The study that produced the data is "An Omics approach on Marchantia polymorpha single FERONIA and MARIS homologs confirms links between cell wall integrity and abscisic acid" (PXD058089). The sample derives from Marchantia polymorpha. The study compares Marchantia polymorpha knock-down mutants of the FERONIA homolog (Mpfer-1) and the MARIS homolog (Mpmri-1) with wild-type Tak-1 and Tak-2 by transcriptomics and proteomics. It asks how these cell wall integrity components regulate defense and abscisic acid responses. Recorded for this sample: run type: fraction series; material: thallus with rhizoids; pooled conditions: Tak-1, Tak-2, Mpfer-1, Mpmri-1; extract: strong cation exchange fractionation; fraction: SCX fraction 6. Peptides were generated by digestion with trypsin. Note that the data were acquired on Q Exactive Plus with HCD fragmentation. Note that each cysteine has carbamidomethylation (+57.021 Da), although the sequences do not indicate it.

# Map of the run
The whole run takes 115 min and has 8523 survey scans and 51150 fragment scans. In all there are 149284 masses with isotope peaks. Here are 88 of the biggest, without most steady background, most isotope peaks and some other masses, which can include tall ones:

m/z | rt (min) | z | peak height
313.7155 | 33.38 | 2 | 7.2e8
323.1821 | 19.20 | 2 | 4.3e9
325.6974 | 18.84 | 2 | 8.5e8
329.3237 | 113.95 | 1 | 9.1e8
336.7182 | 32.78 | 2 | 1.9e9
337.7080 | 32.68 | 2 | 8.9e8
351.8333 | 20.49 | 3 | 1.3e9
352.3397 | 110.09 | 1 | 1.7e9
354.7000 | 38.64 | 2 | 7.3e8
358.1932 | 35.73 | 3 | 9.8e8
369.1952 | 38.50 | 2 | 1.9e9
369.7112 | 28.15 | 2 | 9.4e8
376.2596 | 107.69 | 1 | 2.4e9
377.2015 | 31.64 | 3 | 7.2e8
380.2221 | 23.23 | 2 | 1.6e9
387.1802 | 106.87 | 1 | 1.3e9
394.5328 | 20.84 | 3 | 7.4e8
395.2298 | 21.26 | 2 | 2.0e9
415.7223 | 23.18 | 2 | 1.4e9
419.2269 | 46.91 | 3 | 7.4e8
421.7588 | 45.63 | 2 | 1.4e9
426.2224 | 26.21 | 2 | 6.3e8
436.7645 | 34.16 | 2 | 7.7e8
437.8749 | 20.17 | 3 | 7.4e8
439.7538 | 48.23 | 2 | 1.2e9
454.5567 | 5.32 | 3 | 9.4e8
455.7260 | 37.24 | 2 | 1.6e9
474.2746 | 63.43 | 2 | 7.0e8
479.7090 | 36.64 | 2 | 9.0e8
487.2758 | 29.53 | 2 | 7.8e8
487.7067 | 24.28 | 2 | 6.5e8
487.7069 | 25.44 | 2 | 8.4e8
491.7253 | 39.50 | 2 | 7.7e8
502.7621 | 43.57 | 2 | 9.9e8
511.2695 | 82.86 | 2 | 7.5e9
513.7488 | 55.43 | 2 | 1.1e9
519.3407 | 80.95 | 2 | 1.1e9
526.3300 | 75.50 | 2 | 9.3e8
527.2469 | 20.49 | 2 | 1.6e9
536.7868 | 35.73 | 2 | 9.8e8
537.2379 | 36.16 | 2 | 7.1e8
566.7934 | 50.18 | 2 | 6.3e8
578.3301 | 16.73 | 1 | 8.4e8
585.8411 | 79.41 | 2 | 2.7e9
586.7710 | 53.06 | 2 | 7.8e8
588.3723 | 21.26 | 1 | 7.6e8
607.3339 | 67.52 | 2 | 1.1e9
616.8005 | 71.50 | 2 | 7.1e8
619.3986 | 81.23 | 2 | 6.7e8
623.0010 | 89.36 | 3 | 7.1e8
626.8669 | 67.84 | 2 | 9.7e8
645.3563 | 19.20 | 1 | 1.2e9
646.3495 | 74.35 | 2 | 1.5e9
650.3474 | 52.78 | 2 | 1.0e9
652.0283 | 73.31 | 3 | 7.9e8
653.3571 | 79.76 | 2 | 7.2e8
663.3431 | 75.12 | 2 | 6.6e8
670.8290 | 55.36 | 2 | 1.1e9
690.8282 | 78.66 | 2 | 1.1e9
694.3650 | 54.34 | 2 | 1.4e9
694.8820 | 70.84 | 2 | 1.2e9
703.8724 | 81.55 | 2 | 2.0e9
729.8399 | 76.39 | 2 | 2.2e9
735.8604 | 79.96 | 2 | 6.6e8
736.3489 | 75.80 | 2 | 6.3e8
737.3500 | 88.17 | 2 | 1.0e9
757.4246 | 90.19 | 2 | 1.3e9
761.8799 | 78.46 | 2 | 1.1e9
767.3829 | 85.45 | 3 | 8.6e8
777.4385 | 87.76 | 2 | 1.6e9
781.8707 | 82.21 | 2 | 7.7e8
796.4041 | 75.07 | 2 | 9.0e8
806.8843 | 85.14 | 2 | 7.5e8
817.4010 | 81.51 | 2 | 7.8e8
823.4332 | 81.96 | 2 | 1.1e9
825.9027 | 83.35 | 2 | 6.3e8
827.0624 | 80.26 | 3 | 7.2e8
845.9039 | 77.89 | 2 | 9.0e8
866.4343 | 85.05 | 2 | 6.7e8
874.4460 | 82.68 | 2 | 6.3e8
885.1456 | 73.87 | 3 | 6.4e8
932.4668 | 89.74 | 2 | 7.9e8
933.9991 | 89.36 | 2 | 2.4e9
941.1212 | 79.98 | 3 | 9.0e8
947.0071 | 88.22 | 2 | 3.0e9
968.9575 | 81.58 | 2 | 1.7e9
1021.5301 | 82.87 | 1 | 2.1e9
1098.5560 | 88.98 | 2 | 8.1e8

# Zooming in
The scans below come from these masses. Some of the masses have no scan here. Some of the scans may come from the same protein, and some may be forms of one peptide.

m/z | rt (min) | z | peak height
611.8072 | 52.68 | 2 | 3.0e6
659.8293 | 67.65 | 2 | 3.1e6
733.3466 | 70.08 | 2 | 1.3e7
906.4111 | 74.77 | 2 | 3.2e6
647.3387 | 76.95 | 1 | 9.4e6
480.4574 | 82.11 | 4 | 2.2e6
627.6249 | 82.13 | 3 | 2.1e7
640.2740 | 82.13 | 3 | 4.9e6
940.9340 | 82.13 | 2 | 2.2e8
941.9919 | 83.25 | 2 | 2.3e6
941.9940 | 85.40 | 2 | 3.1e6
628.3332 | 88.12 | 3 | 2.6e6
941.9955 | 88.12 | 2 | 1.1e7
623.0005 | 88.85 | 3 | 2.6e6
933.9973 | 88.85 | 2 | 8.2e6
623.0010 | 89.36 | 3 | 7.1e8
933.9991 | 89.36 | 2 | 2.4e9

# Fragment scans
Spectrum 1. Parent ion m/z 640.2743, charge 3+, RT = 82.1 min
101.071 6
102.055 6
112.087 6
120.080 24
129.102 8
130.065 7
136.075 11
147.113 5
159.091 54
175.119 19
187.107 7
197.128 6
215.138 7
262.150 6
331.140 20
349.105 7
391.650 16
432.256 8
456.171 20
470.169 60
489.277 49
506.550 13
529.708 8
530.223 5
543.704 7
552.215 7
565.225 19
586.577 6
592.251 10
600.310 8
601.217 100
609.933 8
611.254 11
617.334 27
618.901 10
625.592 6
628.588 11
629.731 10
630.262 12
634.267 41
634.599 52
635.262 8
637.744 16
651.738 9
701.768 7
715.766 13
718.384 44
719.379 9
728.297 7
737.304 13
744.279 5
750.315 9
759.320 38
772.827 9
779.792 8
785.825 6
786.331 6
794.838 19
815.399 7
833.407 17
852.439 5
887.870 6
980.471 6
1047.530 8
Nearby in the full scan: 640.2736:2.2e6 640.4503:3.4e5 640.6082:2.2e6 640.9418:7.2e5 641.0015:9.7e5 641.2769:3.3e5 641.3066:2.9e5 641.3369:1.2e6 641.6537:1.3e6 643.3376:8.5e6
Possible identities:
1. SGWAPCIEFDTQGAVSR and a calcium ion in place of two protons (+37.947 Da), position not fixed by the fragments (0.90)
Fragment matches:
imm(W)	159.091
precursor-NH3+++	634.599
y(5)	489.277
y(7)	718.384
precursor-H2O+++	634.267
y(13)++	759.320
y(6)	617.334
imm(F)	120.080
b(3)	331.140
y(1)	175.119
y(14)++	794.838
y(8)	833.407
y(15)+++	592.251
y(13)-H2O++	750.315
y(6)-NH3	600.310
y(4)	432.256
VS internal	187.107
y(8)-H2O	815.399
y(14)-NH3++	786.331
y(15)++	887.870
y(9)	980.471
imm(Q)	101.071
y(2)	262.150
imm(R-NH3)	112.087

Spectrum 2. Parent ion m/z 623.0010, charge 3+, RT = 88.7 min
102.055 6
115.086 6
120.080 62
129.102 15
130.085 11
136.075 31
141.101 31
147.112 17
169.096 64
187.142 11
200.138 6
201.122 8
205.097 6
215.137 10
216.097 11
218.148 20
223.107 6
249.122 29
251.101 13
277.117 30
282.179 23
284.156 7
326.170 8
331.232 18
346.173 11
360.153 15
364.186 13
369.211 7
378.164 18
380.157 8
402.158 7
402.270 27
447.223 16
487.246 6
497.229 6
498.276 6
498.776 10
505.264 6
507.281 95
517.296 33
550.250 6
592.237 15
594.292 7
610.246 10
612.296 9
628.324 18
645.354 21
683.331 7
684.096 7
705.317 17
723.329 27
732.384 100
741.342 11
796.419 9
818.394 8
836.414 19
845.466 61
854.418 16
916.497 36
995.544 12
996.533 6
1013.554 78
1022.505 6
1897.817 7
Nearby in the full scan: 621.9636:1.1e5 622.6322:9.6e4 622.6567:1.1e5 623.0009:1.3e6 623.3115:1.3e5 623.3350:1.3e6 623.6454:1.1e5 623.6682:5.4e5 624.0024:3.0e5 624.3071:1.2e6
Possible identities:
1. FETLSYLPALSQDALAK (0.99)
Fragment matches:
y(7)	732.384
y(10)++	507.281
y(10)	1013.554
PA internal	169.096
imm(F)	120.080
y(8)	845.466
y(9)	916.497
y(5)	517.296
imm(Y)	136.075
PA-CO internal	141.101
b(2)	277.117
a(2)	249.122
y(4)	402.270
b(6)-H2O	723.329
LPA internal	282.179
y(6)	645.354
y(2)	218.148
b(7)-H2O	836.414
y(3)	331.232
b(3)	378.164
y(6)-NH3	628.324
y(1)	147.112
b(7)	854.418
y(1)-H2O	129.102
b(3)-H2O	360.153
LSY internal	364.186
SY internal	251.101
y(10)-H2O	995.544
SQ internal	216.097
y(1)-NH3	130.085
b(6)	741.342
LSY-H2O internal	346.173
TL-CO internal	187.142
TL internal	215.137
PALSQD internal	612.296
y(2)-NH3	201.122
PALS internal	369.211
SQDA internal	402.158
y(2)-H2O	200.138
SY-CO internal	223.107
y(10)-H2O++	498.276
imm(E)	102.055
b(9)	1022.505
y(10)-NH3	996.533

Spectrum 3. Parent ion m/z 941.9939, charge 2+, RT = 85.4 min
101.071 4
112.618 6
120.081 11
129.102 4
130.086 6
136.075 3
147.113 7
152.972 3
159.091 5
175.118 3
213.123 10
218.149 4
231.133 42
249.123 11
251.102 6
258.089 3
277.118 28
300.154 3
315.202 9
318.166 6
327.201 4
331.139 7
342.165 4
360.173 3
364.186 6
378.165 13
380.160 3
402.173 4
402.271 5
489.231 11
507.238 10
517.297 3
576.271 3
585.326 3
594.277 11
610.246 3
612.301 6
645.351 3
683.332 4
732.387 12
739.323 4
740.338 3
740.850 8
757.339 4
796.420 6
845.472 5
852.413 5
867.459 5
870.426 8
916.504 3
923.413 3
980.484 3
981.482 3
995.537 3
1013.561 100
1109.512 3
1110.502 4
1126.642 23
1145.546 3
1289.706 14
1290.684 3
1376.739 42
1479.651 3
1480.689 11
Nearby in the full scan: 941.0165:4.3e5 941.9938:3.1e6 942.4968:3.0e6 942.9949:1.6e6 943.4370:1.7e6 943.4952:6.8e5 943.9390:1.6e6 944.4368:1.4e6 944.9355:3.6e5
Possible identities: not identified

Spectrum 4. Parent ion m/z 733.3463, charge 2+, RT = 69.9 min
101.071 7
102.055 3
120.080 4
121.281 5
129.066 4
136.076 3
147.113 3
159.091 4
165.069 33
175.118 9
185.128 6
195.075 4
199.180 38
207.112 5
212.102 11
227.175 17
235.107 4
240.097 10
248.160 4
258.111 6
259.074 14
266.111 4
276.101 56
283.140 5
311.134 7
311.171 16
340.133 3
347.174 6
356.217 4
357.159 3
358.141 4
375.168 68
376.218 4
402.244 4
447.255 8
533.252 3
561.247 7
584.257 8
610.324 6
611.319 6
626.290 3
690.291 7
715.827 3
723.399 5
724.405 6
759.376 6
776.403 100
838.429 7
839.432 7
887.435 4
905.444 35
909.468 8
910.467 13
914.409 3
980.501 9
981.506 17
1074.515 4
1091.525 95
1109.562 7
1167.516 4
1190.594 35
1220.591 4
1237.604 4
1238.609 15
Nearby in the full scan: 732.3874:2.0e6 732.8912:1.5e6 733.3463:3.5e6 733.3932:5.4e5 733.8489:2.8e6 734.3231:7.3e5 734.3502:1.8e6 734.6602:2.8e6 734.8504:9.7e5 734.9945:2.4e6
Possible identities:
1. M(ox)QVWEPYNNLR (0.99)
Fragment matches:
y(6)	776.403
y(8)	1091.525
b(3)	375.168
b(2)	276.101
y(9)	1190.594
y(7)	905.444
b(3)-CH4SO	311.171
b(2)-NH3	259.074
b(2)-CH4SO	212.102
y(1)	175.118
b(5)	690.291
imm(Q)	101.071
b(4)	561.247
a(3)	347.174
y(6)-NH3	759.376
b(3)-NH3	358.141
y(7)-H2O	887.435
imm(W)	159.091
y(3)	402.244
b(3)-H2O	357.159
a(4)	533.252
imm(Y)	136.076
imm(E)	102.055
b(5)-CH4SO	626.290

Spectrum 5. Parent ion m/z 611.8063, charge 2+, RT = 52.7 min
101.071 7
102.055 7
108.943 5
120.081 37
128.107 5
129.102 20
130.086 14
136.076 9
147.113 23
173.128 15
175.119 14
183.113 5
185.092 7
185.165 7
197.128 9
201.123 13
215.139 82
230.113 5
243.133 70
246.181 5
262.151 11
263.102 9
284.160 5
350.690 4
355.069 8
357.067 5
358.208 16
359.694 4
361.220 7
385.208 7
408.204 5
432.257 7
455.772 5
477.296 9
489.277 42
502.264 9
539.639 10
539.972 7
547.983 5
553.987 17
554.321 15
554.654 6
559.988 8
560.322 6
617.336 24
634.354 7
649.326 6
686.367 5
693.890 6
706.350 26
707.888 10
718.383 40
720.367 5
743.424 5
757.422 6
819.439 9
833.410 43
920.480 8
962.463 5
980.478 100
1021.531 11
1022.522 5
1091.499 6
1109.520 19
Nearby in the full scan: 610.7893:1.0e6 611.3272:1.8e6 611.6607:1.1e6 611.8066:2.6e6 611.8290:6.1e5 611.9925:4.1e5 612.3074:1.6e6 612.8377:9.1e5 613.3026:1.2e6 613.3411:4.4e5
Compared with scan 1, the neutral mass is about 696.20 Da lighter. Recurring here: scan 1's y(1), y(2), y(4), y(5), y(6), y(7), y(8) and y(9).
Possible identities:
1. IEFDTQGAVSR (0.99)
Fragment matches:
y(9)	980.478
a(2)	215.139
b(2)	243.133
y(8)	833.410
y(5)	489.277
y(7)	718.383
imm(F)	120.081
y(6)	617.336
y(10)	1109.520
y(1)	175.119
y(2)	262.151
FD internal	263.102
y(3)	361.220
y(4)	432.257
imm(Q)	101.071
imm(E)	102.055
y(9)-H2O	962.463
TQ internal	230.113
y(8)-H2O++	408.204
y(7)++	359.694
y(7)-H2O++	350.690

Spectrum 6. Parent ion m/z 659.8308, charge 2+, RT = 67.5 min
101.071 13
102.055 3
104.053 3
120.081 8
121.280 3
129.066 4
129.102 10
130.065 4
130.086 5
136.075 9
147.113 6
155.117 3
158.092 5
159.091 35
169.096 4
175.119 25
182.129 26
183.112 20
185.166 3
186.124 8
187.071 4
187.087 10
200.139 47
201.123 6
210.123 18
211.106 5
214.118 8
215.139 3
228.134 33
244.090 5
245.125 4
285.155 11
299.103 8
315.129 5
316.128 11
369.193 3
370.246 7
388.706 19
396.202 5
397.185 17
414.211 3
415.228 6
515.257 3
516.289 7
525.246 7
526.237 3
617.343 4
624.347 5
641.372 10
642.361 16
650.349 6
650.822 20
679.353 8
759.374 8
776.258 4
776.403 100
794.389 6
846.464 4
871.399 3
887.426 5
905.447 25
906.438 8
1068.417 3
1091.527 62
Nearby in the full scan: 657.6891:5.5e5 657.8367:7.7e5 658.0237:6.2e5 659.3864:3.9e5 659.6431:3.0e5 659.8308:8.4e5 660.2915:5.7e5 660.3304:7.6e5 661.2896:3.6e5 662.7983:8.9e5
Against scan 4, the neutral mass is about 147.03 Da lighter. The peaks in common include that scan's y(1), y(6), y(7) and y(8). Moved by the same mass: scan 4's b(3) to 228.134 (b(2) here), b(4) to 414.211 (b(3) here).
Possible identities:
1. QVWEPYNNLR (0.99)
Fragment matches:
y(6)	776.403
y(8)	1091.527
a(2)	200.139
imm(W)	159.091
b(2)	228.134
y(1)	175.119
y(7)	905.447
precursor-H2O++	650.822
y(6)++	388.706
b(2)-H2O	210.123
b(3)-NH3	397.185
a(1)	101.071
WE internal	316.128
imm(Y)	136.075
y(6)-NH3	759.374
y(5)	679.353
y(4)	516.289
b(4)-H2O	525.246
b(2)-NH3	211.106
y(1)-NH3	158.092
b(3)-H2O	396.202
b(3)	414.211
imm(E)	102.055

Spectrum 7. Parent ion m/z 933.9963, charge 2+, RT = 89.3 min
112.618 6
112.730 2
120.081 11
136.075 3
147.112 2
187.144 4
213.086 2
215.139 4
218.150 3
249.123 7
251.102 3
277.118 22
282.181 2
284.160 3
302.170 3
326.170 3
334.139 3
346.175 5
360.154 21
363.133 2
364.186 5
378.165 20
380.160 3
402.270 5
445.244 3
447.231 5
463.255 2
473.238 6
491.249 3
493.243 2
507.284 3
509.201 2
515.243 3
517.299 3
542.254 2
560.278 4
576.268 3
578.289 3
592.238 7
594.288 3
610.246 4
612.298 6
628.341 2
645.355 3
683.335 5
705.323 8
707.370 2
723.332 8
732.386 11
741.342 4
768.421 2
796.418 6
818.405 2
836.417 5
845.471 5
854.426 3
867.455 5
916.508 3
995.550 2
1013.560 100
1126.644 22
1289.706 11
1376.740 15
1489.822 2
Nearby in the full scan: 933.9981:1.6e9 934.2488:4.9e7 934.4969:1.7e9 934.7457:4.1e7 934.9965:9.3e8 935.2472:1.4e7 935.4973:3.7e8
The same neutral mass as scan 2, in a different charge state. The peaks in common include scan 2's y(4), y(5), y(6), y(7), y(8), y(9), y(10) and y(10)++.
Possible identities:
1. FETLSYLPALSQDALAK (0.99)
Fragment matches:
y(10)	1013.560
y(11)	1126.644
b(2)	277.118
b(3)-H2O	360.154
b(3)	378.165
y(13)	1376.740
y(12)	1289.706
imm(F)	120.081
y(7)	732.386
b(6)-H2O	723.332
a(2)	249.123
PALSQD internal	612.298
b(4)-H2O	473.238
LSY-H2O internal	346.175
y(4)	402.270
LSY internal	364.186
y(8)	845.471
b(7)-H2O	836.417
TL internal	215.139
b(6)	741.342
TL-CO internal	187.144
y(6)	645.355
y(2)	218.150
y(5)	517.299
TLS internal	302.170
y(9)	916.508
YLPA internal	445.244
TLS-H2O internal	284.160
SY internal	251.102
b(4)	491.249
imm(Y)	136.075
b(7)	854.426
y(10)++	507.284
y(10)-H2O	995.550
y(14)	1489.822
a(4)	463.255
LPA internal	282.181
y(1)	147.112

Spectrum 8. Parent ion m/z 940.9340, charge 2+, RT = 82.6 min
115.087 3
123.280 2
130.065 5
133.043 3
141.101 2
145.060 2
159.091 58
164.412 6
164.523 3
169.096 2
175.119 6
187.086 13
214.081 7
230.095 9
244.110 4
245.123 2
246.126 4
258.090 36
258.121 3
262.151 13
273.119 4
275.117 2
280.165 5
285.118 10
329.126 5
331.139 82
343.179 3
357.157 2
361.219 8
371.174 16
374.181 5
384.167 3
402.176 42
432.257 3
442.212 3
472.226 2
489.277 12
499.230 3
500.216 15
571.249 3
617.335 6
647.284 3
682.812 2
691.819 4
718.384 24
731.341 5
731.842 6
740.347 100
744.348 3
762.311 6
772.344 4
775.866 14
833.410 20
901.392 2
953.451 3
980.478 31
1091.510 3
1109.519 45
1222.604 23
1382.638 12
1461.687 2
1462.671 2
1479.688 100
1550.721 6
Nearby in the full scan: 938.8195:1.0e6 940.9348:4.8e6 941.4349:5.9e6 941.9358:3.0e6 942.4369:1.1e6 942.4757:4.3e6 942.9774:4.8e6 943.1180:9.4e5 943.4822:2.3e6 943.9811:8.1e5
Against scan 1, the neutral mass is about 37.95 Da lighter. Shared peaks include that scan's y(1), y(2), y(4), y(5), y(6), y(7), y(8) and y(9). Shifted by that mass, divided by the ion's charge: that scan's y(13)++ to 740.347, y(14)++ to 775.866.
Possible identities:
1. SGWAPCIEFDTQGAVSR (0.99)
Fragment matches:
y(13)++	740.347
y(13)	1479.688
b(3)	331.139
imm(W)	159.091
y(10)	1109.519
b(4)	402.176
PC internal	258.090
y(9)	980.478
y(7)	718.384
y(11)	1222.604
y(8)	833.410
PCI internal	371.174
PCIE internal	500.216
y(14)++	775.866
y(2)	262.151
y(5)	489.277
y(12)	1382.638
PC-CO internal	230.095
y(3)	361.219
y(14)	1550.721
y(13)-H2O++ 13C	731.842
y(6)	617.335
y(1)	175.119
PCIEFD internal	762.311
y(13)-H2O++	731.341
APC internal	329.126
a(4)	374.181
b(7)	772.344
y(12)++	691.819
y(4)	432.257
PCIEF internal	647.284
imm(C(cam))	133.043
APCI internal	442.212
b(4)-H2O	384.167
WA internal	258.121
b(5)	499.230
a(7)	744.348
y(10)-H2O	1091.510
y(13)-NH3	1462.671
b(8)	901.392
b(2)	145.060
AP internal	169.096
AP-CO internal	141.101
y(13)-H2O	1461.687
y(12)-H2O++	682.812
y(2)-NH3	245.123

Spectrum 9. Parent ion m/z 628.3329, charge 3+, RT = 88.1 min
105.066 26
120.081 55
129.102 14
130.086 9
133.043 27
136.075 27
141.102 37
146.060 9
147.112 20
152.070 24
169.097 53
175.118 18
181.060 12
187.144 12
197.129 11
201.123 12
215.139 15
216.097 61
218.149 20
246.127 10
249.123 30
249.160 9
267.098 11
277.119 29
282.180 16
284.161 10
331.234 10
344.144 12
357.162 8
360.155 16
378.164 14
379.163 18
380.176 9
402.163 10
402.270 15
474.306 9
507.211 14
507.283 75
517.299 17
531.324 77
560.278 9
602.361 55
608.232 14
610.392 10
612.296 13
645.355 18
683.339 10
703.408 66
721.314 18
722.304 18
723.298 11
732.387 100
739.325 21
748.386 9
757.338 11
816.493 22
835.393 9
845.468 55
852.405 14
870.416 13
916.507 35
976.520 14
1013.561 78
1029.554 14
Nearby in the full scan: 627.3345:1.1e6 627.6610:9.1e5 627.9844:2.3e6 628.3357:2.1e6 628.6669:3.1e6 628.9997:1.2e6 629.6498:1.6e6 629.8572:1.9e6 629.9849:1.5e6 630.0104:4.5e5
Possible identities:
1. FETLSYLPALSQDSLAK (0.90)
Fragment matches:
imm(F)	120.081
a(2)	249.123
b(2)	277.119
imm(Y)	136.075
y(1)	147.112
y(2)	218.149
b(3)-H2O	360.155
y(1)-H2O	129.102
b(3)	378.164
y(10)	1029.554
y(2)-NH3	201.123
y(3)	331.234
y(7)	748.386
y(1)-NH3	130.086
Likely co-fragmented peptide: SQYLDDIACLTAGTVVR, 3+, precursor 627.99. Ions: y(1) 175.118, b(2) 216.097, b(3) 379.163, y(4) 474.306, y(5) 531.324, y(6) 602.361, y(7) 703.408, y(8) 816.493, y(9) 976.520

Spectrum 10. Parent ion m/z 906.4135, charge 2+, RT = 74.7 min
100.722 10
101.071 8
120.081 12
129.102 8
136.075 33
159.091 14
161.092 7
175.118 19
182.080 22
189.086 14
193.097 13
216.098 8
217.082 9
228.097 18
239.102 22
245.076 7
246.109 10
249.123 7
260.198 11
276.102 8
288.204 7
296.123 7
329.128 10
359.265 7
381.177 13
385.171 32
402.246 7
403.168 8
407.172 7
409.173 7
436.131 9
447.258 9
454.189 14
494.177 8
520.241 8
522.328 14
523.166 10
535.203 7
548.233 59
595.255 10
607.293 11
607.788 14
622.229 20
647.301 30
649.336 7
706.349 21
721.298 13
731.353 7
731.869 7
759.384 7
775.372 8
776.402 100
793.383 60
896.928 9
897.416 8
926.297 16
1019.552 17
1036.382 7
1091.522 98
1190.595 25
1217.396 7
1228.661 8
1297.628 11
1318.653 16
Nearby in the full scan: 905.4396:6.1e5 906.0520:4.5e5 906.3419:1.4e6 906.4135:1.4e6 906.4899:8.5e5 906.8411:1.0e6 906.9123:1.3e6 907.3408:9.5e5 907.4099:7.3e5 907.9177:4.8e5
Compared with scan 4, this peptide measures about 346.13 Da heavier. Shared peaks include scan 4's y(1), y(3), y(6), y(8) and y(9). Shifted by that mass: scan 4's b(2) to 622.229 (b(5) here), b(3) to 721.298 (b(6) here).
Possible identities:
1. VSCM(ox)QVWEPYNNLR (0.99)
Fragment matches:
y(6)	776.402
y(8)	1091.522
imm(Y)	136.075
y(9)	1190.595
b(5)	622.229
y(1)	175.118
y(10)	1318.653
imm(W)	159.091
b(6)	721.298
SCM(ox)Q internal	523.166
b(3)-H2O	329.128
CM(ox)Q internal	436.131
imm(Q)	101.071
b(4)	494.177
precursor-H2O++	897.416
CM(ox)QV internal	535.203
y(2)	288.204
y(6)-NH3	759.384
y(3)	402.246

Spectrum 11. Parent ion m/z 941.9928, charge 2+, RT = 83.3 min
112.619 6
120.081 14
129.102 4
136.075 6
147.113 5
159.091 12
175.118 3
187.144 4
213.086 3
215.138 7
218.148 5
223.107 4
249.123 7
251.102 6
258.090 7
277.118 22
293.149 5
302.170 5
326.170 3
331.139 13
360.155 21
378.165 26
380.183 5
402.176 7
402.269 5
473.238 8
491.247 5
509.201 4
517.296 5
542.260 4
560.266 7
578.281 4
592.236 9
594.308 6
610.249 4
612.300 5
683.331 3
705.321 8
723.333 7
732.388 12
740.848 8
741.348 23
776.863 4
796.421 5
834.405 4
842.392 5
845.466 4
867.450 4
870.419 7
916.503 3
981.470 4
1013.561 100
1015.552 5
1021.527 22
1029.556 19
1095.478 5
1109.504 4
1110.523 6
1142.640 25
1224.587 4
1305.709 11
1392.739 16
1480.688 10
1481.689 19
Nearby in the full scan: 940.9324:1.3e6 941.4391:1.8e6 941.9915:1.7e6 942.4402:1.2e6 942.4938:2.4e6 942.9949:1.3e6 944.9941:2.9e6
Same neutral mass as scan 9, in a different charge state, but 5 min earlier. Shared peaks include scan 9's b(2), b(3), y(1), y(2) and y(10).
Possible identities:
1. FETLSYLPALSQDSLAK (0.99)
Fragment matches:
b(3)	378.165
y(11)	1142.640
b(6)	741.348
b(2)	277.118
b(3)-H2O	360.155
y(10)	1029.556
y(13)	1392.739
imm(F)	120.081
y(12)	1305.709
b(4)-H2O	473.238
a(2)	249.123
b(5)-H2O	560.266
b(6)-H2O	723.333
imm(Y)	136.075
TLS internal	302.170
PALSQD internal	612.300
y(2)	218.148
y(1)	147.113
b(4)	491.247
b(5)	578.281
y(1)-H2O	129.102

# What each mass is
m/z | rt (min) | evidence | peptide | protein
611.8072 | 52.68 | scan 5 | IEFDTQGAVSR | a variant or close relative of Ribulose bisphosphate carboxylase small subunit domain-containing protein (A0AAF6B6U5)
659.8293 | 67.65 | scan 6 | QVWEPYNNLR | Ribulose bisphosphate carboxylase small subunit domain-containing protein (A0AAF6B6U5)
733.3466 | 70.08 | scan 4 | M(ox)QVWEPYNNLR | Ribulose bisphosphate carboxylase small subunit domain-containing protein (A0AAF6B6U5)
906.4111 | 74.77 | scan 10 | VSCM(ox)QVWEPYNNLR | Ribulose bisphosphate carboxylase small subunit domain-containing protein (A0AAF6B6U5)
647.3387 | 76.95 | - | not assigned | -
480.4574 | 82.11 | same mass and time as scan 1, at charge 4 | SGWAPCIEFDTQGAVSR with a calcium ion in place of two protons (+37.947 Da) (unlocalised) | a variant or close relative of Ribulose bisphosphate carboxylase small subunit domain-containing protein (A0AAF6B6U5)
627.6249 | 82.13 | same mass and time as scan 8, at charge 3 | SGWAPCIEFDTQGAVSR | a variant or close relative of Ribulose bisphosphate carboxylase small subunit domain-containing protein (A0AAF6B6U5)
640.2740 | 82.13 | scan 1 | SGWAPCIEFDTQGAVSR with a calcium ion in place of two protons (+37.947 Da); the site is not settled | a variant or close relative of Ribulose bisphosphate carboxylase small subunit domain-containing protein (A0AAF6B6U5)
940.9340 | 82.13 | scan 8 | SGWAPCIEFDTQGAVSR | a variant or close relative of Ribulose bisphosphate carboxylase small subunit domain-containing protein (A0AAF6B6U5)
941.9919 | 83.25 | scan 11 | FETLSYLPALSQDSLAK | a variant or close relative of Ribulose bisphosphate carboxylase small subunit domain-containing protein (A0AAF6B6U5)
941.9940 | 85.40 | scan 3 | not assigned | -
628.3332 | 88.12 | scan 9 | FETLSYLPALSQDSLAK | a variant or close relative of Ribulose bisphosphate carboxylase small subunit domain-containing protein (A0AAF6B6U5)
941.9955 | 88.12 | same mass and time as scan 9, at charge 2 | FETLSYLPALSQDSLAK | a variant or close relative of Ribulose bisphosphate carboxylase small subunit domain-containing protein (A0AAF6B6U5)
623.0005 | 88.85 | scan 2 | FETLSYLPALSQDALAK | Ribulose bisphosphate carboxylase small subunit domain-containing protein (A0AAF6B6U5)
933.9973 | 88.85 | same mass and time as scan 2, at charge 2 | FETLSYLPALSQDALAK | Ribulose bisphosphate carboxylase small subunit domain-containing protein (A0AAF6B6U5)
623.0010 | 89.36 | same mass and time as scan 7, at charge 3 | FETLSYLPALSQDALAK | Ribulose bisphosphate carboxylase small subunit domain-containing protein (A0AAF6B6U5)
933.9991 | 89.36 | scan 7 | FETLSYLPALSQDALAK | Ribulose bisphosphate carboxylase small subunit domain-containing protein (A0AAF6B6U5)

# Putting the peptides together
- Scans 1, 2, 4, 5, 6, 7, 8, 9, 10 and 11: 7 peptides of Ribulose bisphosphate carboxylase small subunit domain-containing protein (Mp_4g06040, A0AAF6B6U5) or of its close relatives.